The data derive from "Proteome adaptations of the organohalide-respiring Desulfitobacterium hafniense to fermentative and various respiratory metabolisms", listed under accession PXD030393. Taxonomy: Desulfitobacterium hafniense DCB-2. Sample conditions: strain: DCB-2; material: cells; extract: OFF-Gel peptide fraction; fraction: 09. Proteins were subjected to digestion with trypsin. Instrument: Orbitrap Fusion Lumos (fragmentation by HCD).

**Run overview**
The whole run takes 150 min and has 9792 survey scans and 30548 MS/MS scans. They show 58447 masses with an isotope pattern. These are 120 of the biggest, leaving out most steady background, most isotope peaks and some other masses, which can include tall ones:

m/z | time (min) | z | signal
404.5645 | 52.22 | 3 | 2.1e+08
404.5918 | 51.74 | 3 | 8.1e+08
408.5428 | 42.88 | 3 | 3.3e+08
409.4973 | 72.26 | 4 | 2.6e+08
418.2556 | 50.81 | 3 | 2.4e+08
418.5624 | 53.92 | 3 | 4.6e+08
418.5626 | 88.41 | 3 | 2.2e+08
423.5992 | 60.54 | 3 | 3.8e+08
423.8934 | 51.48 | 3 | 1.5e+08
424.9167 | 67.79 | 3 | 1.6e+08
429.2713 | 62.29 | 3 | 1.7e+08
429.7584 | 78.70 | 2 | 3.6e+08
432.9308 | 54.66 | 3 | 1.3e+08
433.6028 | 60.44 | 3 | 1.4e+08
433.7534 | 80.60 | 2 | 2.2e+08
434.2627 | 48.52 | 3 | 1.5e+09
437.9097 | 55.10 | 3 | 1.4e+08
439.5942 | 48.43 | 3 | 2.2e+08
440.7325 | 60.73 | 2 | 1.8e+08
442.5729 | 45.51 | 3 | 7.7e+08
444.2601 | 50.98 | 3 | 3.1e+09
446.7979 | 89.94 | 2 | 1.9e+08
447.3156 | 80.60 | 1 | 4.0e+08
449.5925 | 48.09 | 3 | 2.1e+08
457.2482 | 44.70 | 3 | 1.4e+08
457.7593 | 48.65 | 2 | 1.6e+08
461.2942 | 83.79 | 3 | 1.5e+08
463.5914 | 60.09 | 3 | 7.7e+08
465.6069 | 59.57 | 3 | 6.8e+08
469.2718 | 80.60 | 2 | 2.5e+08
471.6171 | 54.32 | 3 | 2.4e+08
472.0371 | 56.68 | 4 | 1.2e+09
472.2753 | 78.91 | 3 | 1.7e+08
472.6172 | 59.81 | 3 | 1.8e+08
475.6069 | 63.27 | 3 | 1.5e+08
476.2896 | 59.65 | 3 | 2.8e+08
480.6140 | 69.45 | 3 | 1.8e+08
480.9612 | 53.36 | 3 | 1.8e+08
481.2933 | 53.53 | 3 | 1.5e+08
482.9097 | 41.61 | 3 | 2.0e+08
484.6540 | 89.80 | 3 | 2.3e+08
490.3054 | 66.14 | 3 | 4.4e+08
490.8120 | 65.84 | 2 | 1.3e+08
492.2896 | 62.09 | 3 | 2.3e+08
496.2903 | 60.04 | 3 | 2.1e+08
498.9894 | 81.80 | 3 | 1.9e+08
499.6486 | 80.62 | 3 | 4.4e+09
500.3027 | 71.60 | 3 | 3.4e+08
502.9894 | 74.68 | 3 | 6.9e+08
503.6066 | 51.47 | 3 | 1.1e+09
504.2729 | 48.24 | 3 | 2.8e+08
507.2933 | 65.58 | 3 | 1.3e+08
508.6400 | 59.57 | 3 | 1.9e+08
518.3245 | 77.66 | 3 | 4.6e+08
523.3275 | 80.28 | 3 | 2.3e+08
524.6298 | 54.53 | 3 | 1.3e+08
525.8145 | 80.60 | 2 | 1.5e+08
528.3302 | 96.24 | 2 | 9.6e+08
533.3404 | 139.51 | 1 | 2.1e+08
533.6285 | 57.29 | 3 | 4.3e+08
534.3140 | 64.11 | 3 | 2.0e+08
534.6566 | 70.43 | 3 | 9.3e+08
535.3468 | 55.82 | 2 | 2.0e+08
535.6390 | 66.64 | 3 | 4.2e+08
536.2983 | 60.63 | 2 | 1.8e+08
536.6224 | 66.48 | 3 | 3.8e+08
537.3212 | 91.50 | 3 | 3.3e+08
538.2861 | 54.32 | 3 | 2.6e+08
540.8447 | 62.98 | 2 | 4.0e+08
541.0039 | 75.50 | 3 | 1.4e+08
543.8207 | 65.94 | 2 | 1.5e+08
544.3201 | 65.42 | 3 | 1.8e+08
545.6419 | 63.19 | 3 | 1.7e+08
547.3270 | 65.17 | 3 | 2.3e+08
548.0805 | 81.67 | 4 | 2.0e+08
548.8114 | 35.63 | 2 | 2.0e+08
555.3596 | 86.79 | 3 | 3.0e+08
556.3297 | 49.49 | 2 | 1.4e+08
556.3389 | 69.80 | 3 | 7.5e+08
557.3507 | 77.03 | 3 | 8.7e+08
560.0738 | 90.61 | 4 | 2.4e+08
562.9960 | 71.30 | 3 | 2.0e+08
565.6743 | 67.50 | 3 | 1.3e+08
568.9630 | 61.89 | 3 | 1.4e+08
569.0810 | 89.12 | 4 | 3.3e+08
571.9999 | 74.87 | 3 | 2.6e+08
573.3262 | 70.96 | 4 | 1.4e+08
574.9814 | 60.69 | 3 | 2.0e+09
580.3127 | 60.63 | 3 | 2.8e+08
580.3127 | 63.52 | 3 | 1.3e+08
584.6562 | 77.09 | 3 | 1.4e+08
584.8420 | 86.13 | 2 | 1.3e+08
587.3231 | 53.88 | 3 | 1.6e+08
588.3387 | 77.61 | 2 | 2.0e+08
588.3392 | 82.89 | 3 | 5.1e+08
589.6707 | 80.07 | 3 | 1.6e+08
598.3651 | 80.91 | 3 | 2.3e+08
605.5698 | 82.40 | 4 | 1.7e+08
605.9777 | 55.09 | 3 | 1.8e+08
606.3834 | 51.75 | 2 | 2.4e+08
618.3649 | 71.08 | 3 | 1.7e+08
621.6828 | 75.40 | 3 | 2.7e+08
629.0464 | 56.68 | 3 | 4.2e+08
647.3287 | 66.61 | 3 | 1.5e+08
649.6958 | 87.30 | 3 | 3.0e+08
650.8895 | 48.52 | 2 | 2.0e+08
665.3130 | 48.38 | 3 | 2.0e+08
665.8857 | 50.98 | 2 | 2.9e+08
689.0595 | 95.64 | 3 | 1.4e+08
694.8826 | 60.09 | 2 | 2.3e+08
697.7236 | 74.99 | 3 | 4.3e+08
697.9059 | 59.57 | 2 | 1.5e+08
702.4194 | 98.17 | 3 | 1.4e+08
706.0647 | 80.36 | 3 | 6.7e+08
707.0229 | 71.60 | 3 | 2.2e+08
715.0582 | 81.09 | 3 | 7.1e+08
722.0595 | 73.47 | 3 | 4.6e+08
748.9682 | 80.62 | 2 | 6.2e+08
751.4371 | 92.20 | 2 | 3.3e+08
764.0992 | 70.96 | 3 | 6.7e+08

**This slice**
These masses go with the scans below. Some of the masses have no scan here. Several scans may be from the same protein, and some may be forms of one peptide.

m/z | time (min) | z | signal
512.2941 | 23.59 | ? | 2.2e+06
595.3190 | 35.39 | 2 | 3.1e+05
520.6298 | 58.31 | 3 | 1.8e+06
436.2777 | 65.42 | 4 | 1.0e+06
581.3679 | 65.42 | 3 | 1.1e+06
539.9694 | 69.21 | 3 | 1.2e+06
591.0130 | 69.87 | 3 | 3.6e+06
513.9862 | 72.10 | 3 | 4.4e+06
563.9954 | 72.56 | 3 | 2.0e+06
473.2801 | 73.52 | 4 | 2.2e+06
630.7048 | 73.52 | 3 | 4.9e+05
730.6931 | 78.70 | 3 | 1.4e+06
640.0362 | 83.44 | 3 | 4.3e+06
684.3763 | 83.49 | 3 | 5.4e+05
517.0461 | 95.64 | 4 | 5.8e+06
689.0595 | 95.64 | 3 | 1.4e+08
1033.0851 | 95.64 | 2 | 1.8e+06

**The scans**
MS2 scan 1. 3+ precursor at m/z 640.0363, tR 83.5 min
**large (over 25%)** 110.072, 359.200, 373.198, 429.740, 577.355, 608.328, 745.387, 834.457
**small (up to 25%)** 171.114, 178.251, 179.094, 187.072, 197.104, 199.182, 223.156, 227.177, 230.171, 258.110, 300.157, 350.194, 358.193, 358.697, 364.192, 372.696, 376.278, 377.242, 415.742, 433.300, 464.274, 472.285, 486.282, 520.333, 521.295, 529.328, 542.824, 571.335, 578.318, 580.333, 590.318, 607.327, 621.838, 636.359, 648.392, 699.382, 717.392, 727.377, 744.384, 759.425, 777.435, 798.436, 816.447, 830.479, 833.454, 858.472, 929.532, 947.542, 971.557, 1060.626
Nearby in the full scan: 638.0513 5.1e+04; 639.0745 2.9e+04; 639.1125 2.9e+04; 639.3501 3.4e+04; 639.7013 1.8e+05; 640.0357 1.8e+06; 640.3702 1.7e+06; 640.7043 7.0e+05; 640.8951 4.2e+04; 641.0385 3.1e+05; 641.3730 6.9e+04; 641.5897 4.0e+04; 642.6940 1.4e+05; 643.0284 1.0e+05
Shortlist:
#1 [+229.1629]-FSGSHLILGEAGSGK[+229.1629] 99%
Assignments: 376.278 = y1 +K[+229.1629] | 433.300 = y2 +G | 520.333 = y3 +S | 577.355 = y4 +G | 648.392 = y5 +A | 777.435 = y6 +E | 834.457 = y7 +G | 947.542 = y8 +L | 1060.626 = y9 +I | 377.242 = b1 +[+229.1629]-F | 464.274 = b2 +S | 521.295 = b3 +G | 608.328 = b4 +S | 745.387 = b5 +H | 373.198 = b5++ | 858.472 = b6 +L | 429.740 = b6++ | 971.557 = b7 +I | 486.282 = b7++ | 542.824 = b8++ +L | 571.335 = b9++ +G | 759.425 = y6-H2O | 816.447 = y7-H2O | 929.532 = y8-H2O | 590.318 = b4-H2O | 727.377 = b5-H2O | 364.192 = b5-H2O++ | 580.333 = a4 | 717.392 = a5 | 830.479 = a6 | 171.114 = int LG | 187.072 = int GE | 199.182 = int LI-CO | 227.177 = int LI | 258.110 = int GEA | 300.157 = int LGE | 110.072 = imm(H) | 230.171 = whole tag

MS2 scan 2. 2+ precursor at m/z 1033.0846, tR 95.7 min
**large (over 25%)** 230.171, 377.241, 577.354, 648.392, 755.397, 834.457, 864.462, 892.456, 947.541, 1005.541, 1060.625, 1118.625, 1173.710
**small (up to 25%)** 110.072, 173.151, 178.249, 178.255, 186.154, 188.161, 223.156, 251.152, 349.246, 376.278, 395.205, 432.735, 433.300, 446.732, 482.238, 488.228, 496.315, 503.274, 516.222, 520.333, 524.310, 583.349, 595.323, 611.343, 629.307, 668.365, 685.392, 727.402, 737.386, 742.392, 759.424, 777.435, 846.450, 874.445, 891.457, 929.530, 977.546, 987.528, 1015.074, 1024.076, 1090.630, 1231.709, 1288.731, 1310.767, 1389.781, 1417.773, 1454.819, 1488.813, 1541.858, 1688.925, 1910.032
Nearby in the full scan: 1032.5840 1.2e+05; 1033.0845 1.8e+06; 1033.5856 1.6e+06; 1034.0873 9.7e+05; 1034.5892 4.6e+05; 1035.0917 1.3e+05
Compared with scan 1, this peptide measures about 147.07 Da heavier. The peaks in common include that scan's y2, y3, y4, y5, y6, y7, y8 and y9. Shifted by that mass: that scan's b2 to 611.343 (b3 here), b3 to 668.365 (b4 here), b4 to 755.397 (b5 here), b5 to 892.456 (b6 here), b6 to 1005.541 (b7 here).
Shortlist:
#1 [+229.1629]-FFSGSHLILGEAGSGK[+229.1629] 99%
Assignments: 376.278 = y1 +K[+229.1629] | 433.300 = y2 +G | 520.333 = y3 +S | 577.354 = y4 +G | 648.392 = y5 +A | 777.435 = y6 +E | 834.457 = y7 +G | 947.541 = y8 +L | 1060.625 = y9 +I | 1173.710 = y10 +L | 1310.767 = y11 +H | 1454.819 = y13 +GS | 1541.858 = y14 +S | 1688.925 = y15 +F | 377.241 = b1 +[+229.1629]-F | 524.310 = b2 +F | 611.343 = b3 +S | 668.365 = b4 +G | 755.397 = b5 +S | 892.456 = b6 +H | 1005.541 = b7 +L | 1118.625 = b8 +I | 1231.709 = b9 +L | 1288.731 = b10 +G | 1417.773 = b11 +E | 1488.813 = b12 +A | 759.424 = y6-H2O | 929.530 = y8-H2O | 737.386 = b5-H2O | 874.445 = b6-H2O | 987.528 = b7-H2O | 349.246 = a1 | 496.315 = a2 | 583.349 = a3 | 727.402 = a5 | 864.462 = a6 | 977.546 = a7 | 1090.630 = a8 | 1389.781 = a11 | 1024.076 = parent-H2O++ | 223.156 = int HL-CO | 251.152 = int HL | 395.205 = int GSHL | 110.072 = imm(H) | 230.171 = whole tag

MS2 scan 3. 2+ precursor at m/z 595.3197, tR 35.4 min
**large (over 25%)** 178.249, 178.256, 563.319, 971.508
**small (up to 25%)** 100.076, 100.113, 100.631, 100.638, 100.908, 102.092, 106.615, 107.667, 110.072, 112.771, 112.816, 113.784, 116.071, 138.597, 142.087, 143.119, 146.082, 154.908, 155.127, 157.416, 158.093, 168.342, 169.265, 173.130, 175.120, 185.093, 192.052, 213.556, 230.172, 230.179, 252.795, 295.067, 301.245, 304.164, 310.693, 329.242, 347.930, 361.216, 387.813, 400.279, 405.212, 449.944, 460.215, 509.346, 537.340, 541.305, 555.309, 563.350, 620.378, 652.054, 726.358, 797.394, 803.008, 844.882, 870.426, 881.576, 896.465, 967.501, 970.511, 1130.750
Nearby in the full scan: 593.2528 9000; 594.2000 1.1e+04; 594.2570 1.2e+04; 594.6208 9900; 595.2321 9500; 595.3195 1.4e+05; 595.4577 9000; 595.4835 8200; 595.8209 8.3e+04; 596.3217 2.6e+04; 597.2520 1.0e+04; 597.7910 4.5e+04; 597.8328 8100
Shortlist:
#1 [+229.1629]-VAHM[+15.9949]TTER 98%
Assignments: 175.120 = y1 +R | 304.164 = y2 +E | 405.212 = y3 +T | 329.242 = b1 +[+229.1629]-V | 400.279 = b2 +A | 537.340 = b3 +H | 158.093 = y1-NH3 | 726.358 = y6-CH4SO | 797.394 = y7-CH4SO | 620.378 = b4-CH4SO | 301.245 = a1 | 509.346 = a3 | 563.319 = parent-CH4SO++ | 110.072 = imm(H) | 230.172 = whole tag

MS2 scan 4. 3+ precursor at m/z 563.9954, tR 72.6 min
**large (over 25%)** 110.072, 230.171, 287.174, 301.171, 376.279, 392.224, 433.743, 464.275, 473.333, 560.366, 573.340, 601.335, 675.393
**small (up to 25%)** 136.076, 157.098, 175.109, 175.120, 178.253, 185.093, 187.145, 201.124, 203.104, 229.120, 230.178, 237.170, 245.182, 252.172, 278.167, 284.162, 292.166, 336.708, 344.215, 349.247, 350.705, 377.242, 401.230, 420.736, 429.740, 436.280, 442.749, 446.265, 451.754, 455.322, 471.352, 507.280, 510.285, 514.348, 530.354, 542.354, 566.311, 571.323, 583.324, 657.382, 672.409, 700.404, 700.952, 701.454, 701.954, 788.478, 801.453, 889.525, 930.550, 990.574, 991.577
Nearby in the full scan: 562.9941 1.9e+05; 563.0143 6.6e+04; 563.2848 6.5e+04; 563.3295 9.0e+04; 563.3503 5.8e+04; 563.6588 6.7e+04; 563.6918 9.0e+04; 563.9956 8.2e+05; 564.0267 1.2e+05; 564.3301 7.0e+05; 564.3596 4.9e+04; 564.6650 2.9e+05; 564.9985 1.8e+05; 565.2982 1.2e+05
Shortlist:
#1 [+229.1629]-FSHVTTIDSPK[+229.1629] 99%
Assignments: 376.279 = y1 +K[+229.1629] | 473.333 = y2 +P | 237.170 = y2++ | 560.366 = y3 +S | 675.393 = y4 +D | 788.478 = y5 +I | 889.525 = y6 +T | 990.574 = y7 +T | 377.242 = b1 +[+229.1629]-F | 464.275 = b2 +S | 601.335 = b3 +H | 301.171 = b3++ | 700.404 = b4 +V | 350.705 = b4++ | 801.453 = b5 +T | 401.230 = b5++ | 451.754 = b6++ +T | 455.322 = y2-H2O | 542.354 = y3-H2O | 657.382 = y4-H2O | 446.265 = b2-H2O | 583.324 = b3-H2O | 292.166 = b3-H2O++ | 392.224 = b5-H2O++ | 442.749 = b6-H2O++ | 349.247 = a1 | 436.280 = a2 | 573.340 = a3 | 672.409 = a4 | 157.098 = int SP-CO | 175.109 = int TT-CO | 185.093 = int SP | 201.124 = int VT | 203.104 = int TT | 229.120 = int ID | 110.072 = imm(H) | 230.171 = whole tag | 991.577 = y7 iso1

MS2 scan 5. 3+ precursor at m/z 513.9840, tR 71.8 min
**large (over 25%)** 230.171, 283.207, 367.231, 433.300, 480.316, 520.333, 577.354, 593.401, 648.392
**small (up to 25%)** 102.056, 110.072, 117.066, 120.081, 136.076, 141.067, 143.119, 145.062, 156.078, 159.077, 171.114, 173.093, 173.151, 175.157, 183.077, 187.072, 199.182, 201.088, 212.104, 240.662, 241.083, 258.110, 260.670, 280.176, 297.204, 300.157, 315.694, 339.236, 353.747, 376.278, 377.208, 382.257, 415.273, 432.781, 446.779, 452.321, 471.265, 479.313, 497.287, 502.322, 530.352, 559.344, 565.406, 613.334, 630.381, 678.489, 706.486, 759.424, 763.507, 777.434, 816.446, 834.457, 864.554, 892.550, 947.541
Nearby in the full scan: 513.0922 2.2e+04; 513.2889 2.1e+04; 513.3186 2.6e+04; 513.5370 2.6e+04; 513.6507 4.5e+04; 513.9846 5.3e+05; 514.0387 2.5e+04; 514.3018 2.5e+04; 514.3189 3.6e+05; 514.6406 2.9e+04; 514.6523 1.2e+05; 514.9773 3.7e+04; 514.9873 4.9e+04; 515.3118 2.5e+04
Against scan 1, this peptide measures about 378.16 Da lighter. Recurring here: scan 1's y1, y2, y3, y4, y5, y6, y7 and y8. Moved by the same mass, divided by the ion's charge: that scan's b5 to 367.231 (b1 here), b6 to 480.316 (b2 here), b6++ to 240.662 (b2++ here), b7 to 593.401 (b3 here), b7++ to 297.204 (b3++ here).
Shortlist:
#1 [+229.1629]-HLILGEAGSGK[+229.1629] 99%
Assignments: 376.278 = y1 +K[+229.1629] | 433.300 = y2 +G | 520.333 = y3 +S | 260.670 = y3++ | 577.354 = y4 +G | 648.392 = y5 +A | 777.434 = y6 +E | 834.457 = y7 +G | 947.541 = y8 +L | 367.231 = b1 +[+229.1629]-H | 480.316 = b2 +L | 240.662 = b2++ | 593.401 = b3 +I | 297.204 = b3++ | 706.486 = b4 +L | 353.747 = b4++ | 763.507 = b5 +G | 382.257 = b5++ | 892.550 = b6 +E | 446.779 = b6++ | 502.322 = y3-H2O | 559.344 = y4-H2O | 280.176 = y4-H2O++ | 630.381 = y5-H2O | 315.694 = y5-H2O++ | 759.424 = y6-H2O | 816.446 = y7-H2O | 339.236 = a1 | 452.321 = a2 | 565.406 = a3 | 678.489 = a4 | 864.554 = a6 | 117.066 = int GS-CO | 143.119 = int LG-CO | 145.062 = int GS | 159.077 = int GE-CO | 171.114 = int LG | 173.093 = int EA-CO | 183.077 = int EA-H2O | 187.072 = int GE | 201.088 = int EA | 258.110 = int GEA | 300.157 = int LGE | 102.056 = imm(E) | 110.072 = imm(H) | 230.171 = whole tag

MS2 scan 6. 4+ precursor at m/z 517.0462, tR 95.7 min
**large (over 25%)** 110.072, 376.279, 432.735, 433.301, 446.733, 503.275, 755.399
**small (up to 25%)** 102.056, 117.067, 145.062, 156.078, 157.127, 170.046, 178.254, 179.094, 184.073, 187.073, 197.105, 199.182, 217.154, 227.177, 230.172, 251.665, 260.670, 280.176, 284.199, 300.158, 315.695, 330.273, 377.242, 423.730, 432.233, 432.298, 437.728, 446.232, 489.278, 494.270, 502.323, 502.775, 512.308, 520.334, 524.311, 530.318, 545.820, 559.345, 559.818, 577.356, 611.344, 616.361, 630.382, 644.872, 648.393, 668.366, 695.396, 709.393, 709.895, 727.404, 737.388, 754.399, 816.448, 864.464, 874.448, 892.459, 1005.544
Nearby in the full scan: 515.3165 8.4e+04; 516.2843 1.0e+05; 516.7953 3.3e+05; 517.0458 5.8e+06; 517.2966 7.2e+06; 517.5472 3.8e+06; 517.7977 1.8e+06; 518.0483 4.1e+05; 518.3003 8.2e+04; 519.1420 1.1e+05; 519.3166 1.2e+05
The same neutral mass as scan 2, in a different charge state and at about the same time. The peaks in common include scan 2's b5, b6, b7, y1, y2, y3, y4 and y5.
Shortlist:
#1 [+229.1629]-FFSGSHLILGEAGSGK[+229.1629] 99%
Assignments: 376.279 = y1 +K[+229.1629] | 433.301 = y2 +G | 217.154 = y2++ | 520.334 = y3 +S | 260.670 = y3++ | 577.356 = y4 +G | 648.393 = y5 +A | 377.242 = b1 +[+229.1629]-F | 524.311 = b2 +F | 611.344 = b3 +S | 668.366 = b4 +G | 755.399 = b5 +S | 892.459 = b6 +H | 446.733 = b6++ | 1005.544 = b7 +L | 503.275 = b7++ | 559.818 = b8++ +I | 616.361 = b9++ +L | 644.872 = b10++ +G | 709.393 = b11++ +E | 502.323 = y3-H2O | 251.665 = y3-H2O++ | 559.345 = y4-H2O | 280.176 = y4-H2O++ | 630.382 = y5-H2O | 315.695 = y5-H2O++ | 816.448 = y7-H2O | 737.388 = b5-H2O | 874.448 = b6-H2O | 437.728 = b6-H2O++ | 494.270 = b7-H2O++ | 727.404 = a5 | 864.464 = a6 | 117.067 = int SG-CO | 145.062 = int SG | 187.073 = int GE | 199.182 = int LI-CO | 227.177 = int LI | 284.199 = int ILG | 300.158 = int LGE | 102.056 = imm(E) | 110.072 = imm(H) | 230.172 = whole tag | 709.895 = b11++ iso1

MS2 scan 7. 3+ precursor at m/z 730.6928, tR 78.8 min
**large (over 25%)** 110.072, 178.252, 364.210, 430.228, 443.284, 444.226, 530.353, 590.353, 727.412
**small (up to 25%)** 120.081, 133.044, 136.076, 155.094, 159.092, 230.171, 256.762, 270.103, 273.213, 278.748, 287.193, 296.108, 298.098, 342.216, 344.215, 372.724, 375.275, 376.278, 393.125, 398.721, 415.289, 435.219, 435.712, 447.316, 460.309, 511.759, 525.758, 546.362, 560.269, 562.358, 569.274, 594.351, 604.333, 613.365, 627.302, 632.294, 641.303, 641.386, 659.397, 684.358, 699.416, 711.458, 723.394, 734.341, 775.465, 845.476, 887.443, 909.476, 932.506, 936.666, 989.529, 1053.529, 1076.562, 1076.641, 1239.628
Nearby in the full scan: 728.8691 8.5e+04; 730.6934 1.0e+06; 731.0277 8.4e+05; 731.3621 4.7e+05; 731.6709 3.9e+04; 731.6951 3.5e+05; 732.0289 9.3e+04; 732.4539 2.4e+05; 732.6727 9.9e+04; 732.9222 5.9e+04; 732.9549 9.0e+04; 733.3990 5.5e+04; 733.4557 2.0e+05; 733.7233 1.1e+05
Shortlist:
#1 [+229.1629]-GGVFHC[+57.0215]YSGSWEM[+15.9949]AK[+229.1629] 99%
Assignments: 376.278 = y1 +K[+229.1629] | 447.316 = y2 +A | 594.351 = y3 +M[+15.9949] | 723.394 = y4 +E | 909.476 = y5 +W | 1053.529 = y7 +GS | 287.193 = b1 +[+229.1629]-G | 344.215 = b2 +G | 443.284 = b3 +V | 590.353 = b4 +F | 727.412 = b5 +H | 364.210 = b5++ | 887.443 = b6 +C[+57.0215] | 444.226 = b6++ | 525.758 = b7++ +Y | 569.274 = b8++ +S | 641.303 = b10++ +GS | 734.341 = b11++ +W | 530.353 = y3-CH4SO | 659.397 = y4-CH4SO | 845.476 = y5-CH4SO | 932.506 = y6-CH4SO | 989.529 = y7-CH4SO | 1076.562 = y8-CH4SO | 1239.628 = y9-CH4SO | 435.219 = b6-H2O++ | 560.269 = b8-H2O++ | 632.294 = b10-H2O++ | 415.289 = a3 | 562.358 = a4 | 699.416 = a5 | 270.103 = int HC[+57.0215]-CO | 298.098 = int HC[+57.0215] | 110.072 = imm(H) | 120.081 = imm(F) | 133.044 = imm(C(cam)) | 136.076 = imm(Y) | 159.092 = imm(W) | 230.171 = whole tag

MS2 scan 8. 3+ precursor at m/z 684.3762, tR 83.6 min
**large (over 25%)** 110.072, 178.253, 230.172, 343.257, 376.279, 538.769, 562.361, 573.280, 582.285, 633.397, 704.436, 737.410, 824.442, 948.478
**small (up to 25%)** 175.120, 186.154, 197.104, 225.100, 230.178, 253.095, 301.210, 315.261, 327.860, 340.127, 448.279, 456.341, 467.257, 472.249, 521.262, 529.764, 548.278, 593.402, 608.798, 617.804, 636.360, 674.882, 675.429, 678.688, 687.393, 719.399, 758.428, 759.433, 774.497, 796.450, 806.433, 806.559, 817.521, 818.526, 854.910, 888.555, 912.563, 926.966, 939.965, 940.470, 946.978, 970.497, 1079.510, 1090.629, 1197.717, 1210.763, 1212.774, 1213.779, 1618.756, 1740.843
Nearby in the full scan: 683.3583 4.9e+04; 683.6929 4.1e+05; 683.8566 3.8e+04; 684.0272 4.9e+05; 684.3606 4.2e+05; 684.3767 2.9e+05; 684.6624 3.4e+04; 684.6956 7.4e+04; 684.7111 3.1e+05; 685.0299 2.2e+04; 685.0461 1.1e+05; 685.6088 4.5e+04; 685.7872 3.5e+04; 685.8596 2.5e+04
Shortlist:
#1 [+229.1629]-AFTSTSHDSAIAAWK[+229.1629] 99%
Assignments: 376.279 = y1 +K[+229.1629] | 562.361 = y2 +W | 633.397 = y3 +A | 704.436 = y4 +A | 817.521 = y5 +I | 888.555 = y6 +A | 1090.629 = y8 +DS | 301.210 = b1 +[+229.1629]-A | 448.279 = b2 +F | 636.360 = b4 +TS | 737.410 = b5 +T | 824.442 = b6 +S | 538.769 = b8++ +HD | 582.285 = b9++ +S | 617.804 = b10++ +A | 719.399 = b5-H2O | 806.433 = b6-H2O | 472.249 = b7-H2O++ | 529.764 = b8-H2O++ | 573.280 = b9-H2O++ | 608.798 = b10-H2O++ | 796.450 = a6 | 197.104 = int SH-CO | 225.100 = int SH | 253.095 = int HD | 340.127 = int SHD | 110.072 = imm(H) | 230.172 = whole tag | 818.526 = y5 iso1

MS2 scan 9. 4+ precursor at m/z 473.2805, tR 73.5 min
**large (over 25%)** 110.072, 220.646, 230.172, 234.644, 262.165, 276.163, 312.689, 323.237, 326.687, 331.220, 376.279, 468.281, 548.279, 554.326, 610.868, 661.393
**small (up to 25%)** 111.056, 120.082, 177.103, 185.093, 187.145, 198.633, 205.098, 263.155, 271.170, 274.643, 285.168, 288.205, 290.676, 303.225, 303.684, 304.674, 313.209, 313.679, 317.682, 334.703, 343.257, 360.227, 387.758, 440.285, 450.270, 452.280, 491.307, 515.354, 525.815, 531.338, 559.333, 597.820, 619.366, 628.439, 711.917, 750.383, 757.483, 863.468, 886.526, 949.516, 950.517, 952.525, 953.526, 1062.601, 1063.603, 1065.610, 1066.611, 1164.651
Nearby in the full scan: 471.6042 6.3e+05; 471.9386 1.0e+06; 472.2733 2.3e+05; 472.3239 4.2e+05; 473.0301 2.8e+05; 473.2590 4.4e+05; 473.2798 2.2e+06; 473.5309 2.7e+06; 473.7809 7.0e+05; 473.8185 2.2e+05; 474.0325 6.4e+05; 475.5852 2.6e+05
Shortlist:
#1 [+229.1629]-THTTLGFEELRK[+229.1629] 99%
Assignments: 376.279 = y1 +K[+229.1629] | 323.237 = y3++ +LR | 387.758 = y4++ +E | 452.280 = y5++ +E | 525.815 = y6++ +F | 554.326 = y7++ +G | 610.868 = y8++ +L | 661.393 = y9++ +T | 711.917 = y10++ +T | 331.220 = b1 +[+229.1629]-T | 468.281 = b2 +H | 234.644 = b2++ | 285.168 = b3++ +T | 515.354 = y2-NH3 | 628.439 = y3-NH3 | 757.483 = y4-NH3 | 886.526 = y5-NH3 | 450.270 = b2-H2O | 276.163 = b3-H2O++ | 326.687 = b4-H2O++ | 303.225 = a1 | 440.285 = a2 | 177.103 = int GF-CO | 205.098 = int GF | 110.072 = imm(H) | 120.082 = imm(F) | 230.172 = whole tag

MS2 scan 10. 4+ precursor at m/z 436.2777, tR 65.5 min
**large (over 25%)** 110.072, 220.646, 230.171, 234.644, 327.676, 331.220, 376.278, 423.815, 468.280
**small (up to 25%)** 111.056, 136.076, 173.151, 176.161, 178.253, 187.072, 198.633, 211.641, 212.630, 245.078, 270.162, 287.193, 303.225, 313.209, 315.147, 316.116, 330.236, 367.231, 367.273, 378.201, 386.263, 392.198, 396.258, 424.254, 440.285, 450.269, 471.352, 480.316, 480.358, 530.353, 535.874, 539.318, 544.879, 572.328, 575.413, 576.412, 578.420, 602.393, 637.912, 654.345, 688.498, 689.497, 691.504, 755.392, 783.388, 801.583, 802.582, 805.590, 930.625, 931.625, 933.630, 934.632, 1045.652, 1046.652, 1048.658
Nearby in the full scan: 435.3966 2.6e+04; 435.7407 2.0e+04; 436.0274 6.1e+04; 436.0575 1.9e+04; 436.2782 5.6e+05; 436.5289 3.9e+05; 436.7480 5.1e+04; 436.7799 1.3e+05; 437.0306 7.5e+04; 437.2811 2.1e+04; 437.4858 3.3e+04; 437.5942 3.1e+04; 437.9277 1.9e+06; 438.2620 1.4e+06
Shortlist:
#1 [+229.1629]-THADEILK[+229.1629]K[+229.1629] 99%
Assignments: 376.278 = y1 +K[+229.1629] | 367.273 = y2++ +K[+229.1629] | 423.815 = y3++ +L | 480.358 = y4++ +I | 544.879 = y5++ +E | 602.393 = y6++ +D | 637.912 = y7++ +A | 331.220 = b1 +[+229.1629]-T | 468.280 = b2 +H | 234.644 = b2++ | 539.318 = b3 +A | 270.162 = b3++ | 654.345 = b4 +D | 327.676 = b4++ | 783.388 = b5 +E | 392.198 = b5++ | 535.874 = y5-H2O++ | 450.269 = b2-H2O | 303.225 = a1 | 440.285 = a2 | 755.392 = a5 | 187.072 = int AD | 245.078 = int DE | 316.116 = int ADE | 471.352 = int LK[+229.1629] | 110.072 = imm(H) | 230.171 = whole tag

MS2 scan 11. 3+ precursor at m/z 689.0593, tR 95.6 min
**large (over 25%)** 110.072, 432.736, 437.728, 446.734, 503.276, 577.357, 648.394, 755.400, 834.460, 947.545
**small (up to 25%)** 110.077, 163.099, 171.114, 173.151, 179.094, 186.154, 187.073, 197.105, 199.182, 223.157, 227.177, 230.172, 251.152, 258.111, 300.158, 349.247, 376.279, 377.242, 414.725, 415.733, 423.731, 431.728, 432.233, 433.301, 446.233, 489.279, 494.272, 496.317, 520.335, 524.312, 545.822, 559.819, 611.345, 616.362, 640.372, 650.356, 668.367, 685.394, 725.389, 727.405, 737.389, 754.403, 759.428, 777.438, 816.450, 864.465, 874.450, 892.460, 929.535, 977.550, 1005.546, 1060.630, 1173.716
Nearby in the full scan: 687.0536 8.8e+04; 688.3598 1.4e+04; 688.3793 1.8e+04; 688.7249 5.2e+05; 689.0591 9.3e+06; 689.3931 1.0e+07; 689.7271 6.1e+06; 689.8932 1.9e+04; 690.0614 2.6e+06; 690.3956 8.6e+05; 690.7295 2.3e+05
Same neutral mass as scan 6, in a different charge state and at about the same time. Recurring here: scan 6's b7++, b8++, b9++, y1, y2, y3, y4 and y5.
Shortlist:
#1 [+229.1629]-FFSGSHLILGEAGSGK[+229.1629] 99%
Assignments: 376.279 = y1 +K[+229.1629] | 433.301 = y2 +G | 520.335 = y3 +S | 577.357 = y4 +G | 648.394 = y5 +A | 777.438 = y6 +E | 834.460 = y7 +G | 947.545 = y8 +L | 1060.630 = y9 +I | 1173.716 = y10 +L | 377.242 = b1 +[+229.1629]-F | 524.312 = b2 +F | 611.345 = b3 +S | 668.367 = b4 +G | 755.400 = b5 +S | 892.460 = b6 +H | 446.734 = b6++ | 1005.546 = b7 +L | 503.276 = b7++ | 559.819 = b8++ +I | 616.362 = b9++ +L | 759.428 = y6-H2O | 816.450 = y7-H2O | 929.535 = y8-H2O | 650.356 = b4-H2O | 737.389 = b5-H2O | 874.450 = b6-H2O | 437.728 = b6-H2O++ | 494.272 = b7-H2O++ | 349.247 = a1 | 496.317 = a2 | 640.372 = a4 | 727.405 = a5 | 864.465 = a6 | 977.550 = a7 | 171.114 = int LG | 187.073 = int GE | 199.182 = int LI-CO | 223.157 = int HL-CO | 227.177 = int LI | 251.152 = int HL | 258.111 = int GEA | 300.158 = int LGE | 110.072 = imm(H) | 230.172 = whole tag

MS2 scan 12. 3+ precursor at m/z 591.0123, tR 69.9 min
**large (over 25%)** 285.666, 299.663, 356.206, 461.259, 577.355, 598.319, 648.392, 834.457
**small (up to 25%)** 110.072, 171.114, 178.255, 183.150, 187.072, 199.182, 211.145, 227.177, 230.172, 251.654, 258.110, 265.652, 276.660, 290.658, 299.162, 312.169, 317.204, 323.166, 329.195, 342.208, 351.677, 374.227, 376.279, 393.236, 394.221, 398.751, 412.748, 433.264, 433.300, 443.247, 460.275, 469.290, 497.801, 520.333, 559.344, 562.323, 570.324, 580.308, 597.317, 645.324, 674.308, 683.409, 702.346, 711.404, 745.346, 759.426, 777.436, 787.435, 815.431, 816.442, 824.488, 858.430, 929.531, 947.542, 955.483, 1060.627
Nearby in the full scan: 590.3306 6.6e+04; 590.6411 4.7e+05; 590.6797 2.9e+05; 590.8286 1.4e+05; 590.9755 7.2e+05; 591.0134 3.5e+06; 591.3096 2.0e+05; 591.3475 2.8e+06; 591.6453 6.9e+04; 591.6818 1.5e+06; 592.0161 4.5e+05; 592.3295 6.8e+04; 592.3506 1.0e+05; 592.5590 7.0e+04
Against scan 1, this peptide measures about 147.07 Da lighter. Recurring here: that scan's y2, y3, y4, y5, y6, y7, y8 and y9. Moved by the same mass, divided by the ion's charge: scan 1's b2 to 317.204 (b1 here), b3 to 374.227 (b2 here), b4 to 461.259 (b3 here), b5 to 598.319 (b4 here), b5++ to 299.663 (b4++ here).
Shortlist:
#1 [+229.1629]-SGSHLILGEAGSGK[+229.1629] 99%
Assignments: 376.279 = y1 +K[+229.1629] | 433.300 = y2 +G | 520.333 = y3 +S | 577.355 = y4 +G | 648.392 = y5 +A | 777.436 = y6 +E | 834.457 = y7 +G | 947.542 = y8 +L | 1060.627 = y9 +I | 317.204 = b1 +[+229.1629]-S | 374.227 = b2 +G | 461.259 = b3 +S | 598.319 = b4 +H | 299.663 = b4++ | 711.404 = b5 +L | 356.206 = b5++ | 824.488 = b6 +I | 412.748 = b6++ | 469.290 = b7++ +L | 497.801 = b8++ +G | 562.323 = b9++ +E | 559.344 = y4-H2O | 759.426 = y6-H2O | 816.442 = y7-H2O | 929.531 = y8-H2O | 443.247 = b3-H2O | 580.308 = b4-H2O | 290.658 = b4-H2O++ | 433.264 = a3 | 570.324 = a4 | 683.409 = a5 | 171.114 = int LG | 187.072 = int GE | 199.182 = int LI-CO | 227.177 = int LI | 258.110 = int GEA | 110.072 = imm(H) | 230.172 = whole tag

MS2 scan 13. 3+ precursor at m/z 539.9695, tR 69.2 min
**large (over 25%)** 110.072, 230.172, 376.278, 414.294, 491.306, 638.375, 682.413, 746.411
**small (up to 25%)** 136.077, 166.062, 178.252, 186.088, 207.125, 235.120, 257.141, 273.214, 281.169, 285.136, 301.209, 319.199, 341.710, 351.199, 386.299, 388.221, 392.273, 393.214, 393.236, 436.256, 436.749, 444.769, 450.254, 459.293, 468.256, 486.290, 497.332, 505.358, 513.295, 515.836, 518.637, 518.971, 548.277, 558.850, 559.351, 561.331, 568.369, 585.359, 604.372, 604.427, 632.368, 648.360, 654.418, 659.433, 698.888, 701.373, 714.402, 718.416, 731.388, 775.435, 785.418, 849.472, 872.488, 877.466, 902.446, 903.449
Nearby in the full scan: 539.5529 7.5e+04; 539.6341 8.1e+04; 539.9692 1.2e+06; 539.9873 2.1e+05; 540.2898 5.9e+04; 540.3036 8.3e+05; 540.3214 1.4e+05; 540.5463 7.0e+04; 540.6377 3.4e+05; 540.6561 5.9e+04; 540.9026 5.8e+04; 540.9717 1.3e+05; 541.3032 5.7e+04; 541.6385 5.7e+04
Shortlist:
#1 [+229.1629]-AIM[+15.9949]ANPHFDK[+229.1629] 99%
Assignments: 376.278 = y1 +K[+229.1629] | 491.306 = y2 +D | 638.375 = y3 +F | 775.435 = y4 +H | 388.221 = y4++ | 872.488 = y5 +P | 436.749 = y5++ | 301.209 = b1 +[+229.1629]-A | 414.294 = b2 +I | 561.331 = b3 +M[+15.9949] | 632.368 = b4 +A | 746.411 = b5 +N | 497.332 = b3-CH4SO | 568.369 = b4-CH4SO | 682.413 = b5-CH4SO | 273.214 = a1 | 386.299 = a2 | 604.372 = a4 | 718.416 = a5 | 518.637 = parent-CH4SO+++ | 186.088 = int AN | 207.125 = int PH-CO | 235.120 = int PH | 257.141 = int HF-CO | 285.136 = int HF | 110.072 = imm(H) | 230.172 = whole tag

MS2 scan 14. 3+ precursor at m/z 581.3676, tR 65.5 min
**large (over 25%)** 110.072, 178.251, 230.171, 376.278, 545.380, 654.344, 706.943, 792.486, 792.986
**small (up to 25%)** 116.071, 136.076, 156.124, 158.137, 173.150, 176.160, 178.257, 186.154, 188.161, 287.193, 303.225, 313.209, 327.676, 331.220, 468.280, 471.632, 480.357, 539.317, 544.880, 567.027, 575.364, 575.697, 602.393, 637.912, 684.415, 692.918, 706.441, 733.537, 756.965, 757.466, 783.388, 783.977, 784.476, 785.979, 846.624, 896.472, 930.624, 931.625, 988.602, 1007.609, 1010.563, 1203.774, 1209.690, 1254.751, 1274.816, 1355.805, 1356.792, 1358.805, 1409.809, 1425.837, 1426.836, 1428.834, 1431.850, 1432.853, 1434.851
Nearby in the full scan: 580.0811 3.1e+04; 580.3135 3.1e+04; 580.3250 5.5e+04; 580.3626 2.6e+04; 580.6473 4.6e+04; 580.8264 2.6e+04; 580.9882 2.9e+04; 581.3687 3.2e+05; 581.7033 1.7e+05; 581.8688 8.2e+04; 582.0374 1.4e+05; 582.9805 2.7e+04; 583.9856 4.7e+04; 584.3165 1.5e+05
The same neutral mass as scan 10, at another charge and at about the same time. Shared peaks include that scan's b4, b4++, b5, y1, y4++, y5++, y6++ and y7++.
Shortlist:
#1 [+229.1629]-THADEILK[+229.1629]K[+229.1629] 99%
Assignments: 376.278 = y1 +K[+229.1629] | 733.537 = y2 +K[+229.1629] | 846.624 = y3 +L | 480.357 = y4++ +I | 544.880 = y5++ +E | 1203.774 = y6 +D | 602.393 = y6++ | 1274.816 = y7 +A | 637.912 = y7++ | 706.441 = y8++ +H | 331.220 = b1 +[+229.1629]-T | 468.280 = b2 +H | 539.317 = b3 +A | 654.344 = b4 +D | 327.676 = b4++ | 783.388 = b5 +E | 896.472 = b6 +I | 303.225 = a1 | 575.364 = parent-H2O+++ | 575.697 = parent-NH3+++ | 110.072 = imm(H) | 230.171 = whole tag | 545.380 = y5++ iso1

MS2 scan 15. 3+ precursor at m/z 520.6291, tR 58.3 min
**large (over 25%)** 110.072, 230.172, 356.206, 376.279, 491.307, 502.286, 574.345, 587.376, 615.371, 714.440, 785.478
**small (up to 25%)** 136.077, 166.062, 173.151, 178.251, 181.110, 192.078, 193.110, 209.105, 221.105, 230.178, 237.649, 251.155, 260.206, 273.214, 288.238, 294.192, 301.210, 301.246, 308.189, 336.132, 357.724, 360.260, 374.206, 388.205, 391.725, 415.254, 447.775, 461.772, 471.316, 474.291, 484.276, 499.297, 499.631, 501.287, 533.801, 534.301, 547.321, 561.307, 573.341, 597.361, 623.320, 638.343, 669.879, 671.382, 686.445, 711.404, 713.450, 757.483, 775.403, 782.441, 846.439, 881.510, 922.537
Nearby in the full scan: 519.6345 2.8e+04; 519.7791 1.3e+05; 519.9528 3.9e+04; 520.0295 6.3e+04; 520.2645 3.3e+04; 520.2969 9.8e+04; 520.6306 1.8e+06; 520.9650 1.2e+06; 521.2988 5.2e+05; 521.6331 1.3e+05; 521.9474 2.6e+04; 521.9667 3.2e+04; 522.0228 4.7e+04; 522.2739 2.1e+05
Shortlist:
#1 [+229.1629]-ANSLVAHM[+15.9949]DK[+229.1629] 99%
Assignments: 376.279 = y1 +K[+229.1629] | 491.307 = y2 +D | 638.343 = y3 +M[+15.9949] | 775.403 = y4 +H | 388.205 = y4++ | 846.439 = y5 +A | 301.210 = b1 +[+229.1629]-A | 415.254 = b2 +N | 502.286 = b3 +S | 615.371 = b4 +L | 714.440 = b5 +V | 785.478 = b6 +A | 922.537 = b7 +H | 461.772 = b7++ | 574.345 = y3-CH4SO | 711.404 = y4-CH4SO | 356.206 = y4-CH4SO++ | 782.441 = y5-CH4SO | 881.510 = y6-CH4SO | 484.276 = b3-H2O | 597.361 = b4-H2O | 273.214 = a1 | 474.291 = a3 | 587.376 = a4 | 686.445 = a5 | 757.483 = a6 | 499.297 = parent-CH4SO+++ | 181.110 = int AH-CO | 209.105 = int AH | 110.072 = imm(H) | 230.172 = whole tag

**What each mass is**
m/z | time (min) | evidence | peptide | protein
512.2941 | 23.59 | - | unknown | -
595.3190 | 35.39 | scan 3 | [+229.1629]-VAHM[+15.9949]TTER | Extracellular solute-binding protein family 5 (B8G0X9)
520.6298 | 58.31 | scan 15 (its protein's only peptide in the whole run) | [+229.1629]-ANSLVAHM[+15.9949]DK[+229.1629] | Dipicolinic acid synthetase, B subunit (B8FQZ1) (rests on one peptide)
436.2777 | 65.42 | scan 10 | [+229.1629]-THADEILK[+229.1629]K[+229.1629] | Transcriptional regulator, MerR family (B8FRZ8)
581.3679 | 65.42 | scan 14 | [+229.1629]-THADEILK[+229.1629]K[+229.1629] | Transcriptional regulator, MerR family (B8FRZ8)
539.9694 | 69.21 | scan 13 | [+229.1629]-AIM[+15.9949]ANPHFDK[+229.1629] | Transcriptional regulator, MerR family (B8FRZ8)
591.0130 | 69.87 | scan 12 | [+229.1629]-SGSHLILGEAGSGK[+229.1629] | Uncharacterized protein (B8FX14)
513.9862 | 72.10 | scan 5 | [+229.1629]-HLILGEAGSGK[+229.1629] | Uncharacterized protein (B8FX14)
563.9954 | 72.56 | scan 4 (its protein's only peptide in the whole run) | [+229.1629]-FSHVTTIDSPK[+229.1629] | TRAP dicarboxylate transporter, DctP subunit (B8FZQ3) (rests on one peptide)
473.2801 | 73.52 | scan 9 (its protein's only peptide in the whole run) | [+229.1629]-THTTLGFEELRK[+229.1629] | Metal dependent phosphohydrolase (B8G020) (rests on one peptide)
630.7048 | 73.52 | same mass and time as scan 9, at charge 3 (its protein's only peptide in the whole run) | [+229.1629]-THTTLGFEELRK[+229.1629] | Metal dependent phosphohydrolase (B8G020) (rests on one peptide)
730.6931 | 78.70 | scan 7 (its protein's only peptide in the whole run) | [+229.1629]-GGVFHC[+57.0215]YSGSWEM[+15.9949]AK[+229.1629] | Hydrolase, TatD family (B8FY32) (rests on one peptide)
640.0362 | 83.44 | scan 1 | [+229.1629]-FSGSHLILGEAGSGK[+229.1629] | Uncharacterized protein (B8FX14)
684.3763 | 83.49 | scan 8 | [+229.1629]-AFTSTSHDSAIAAWK[+229.1629] | Extracellular solute-binding protein family 5 (B8G0X9)
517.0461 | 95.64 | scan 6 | [+229.1629]-FFSGSHLILGEAGSGK[+229.1629] | Uncharacterized protein (B8FX14)
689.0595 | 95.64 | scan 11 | [+229.1629]-FFSGSHLILGEAGSGK[+229.1629] | Uncharacterized protein (B8FX14)
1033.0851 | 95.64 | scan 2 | [+229.1629]-FFSGSHLILGEAGSGK[+229.1629] | Uncharacterized protein (B8FX14)

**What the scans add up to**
- Scans 1, 2, 5, 6, 11 and 12: 4 peptides of Uncharacterized protein (Dhaf_0837, B8FX14). These scans cover residues 11-26 of its 234 residues.
- Scans 3 and 8: 2 peptides of Extracellular solute-binding protein family 5 (Dhaf_0331, B8G0X9). These scans cover residues 259-266 and 472-486 of its 542 residues.
- Scans 10, 13 and 14: 2 peptides of Transcriptional regulator, MerR family (Dhaf_2100, B8FRZ8). These scans cover residues 66-75 and 130-138 of its 284 residues.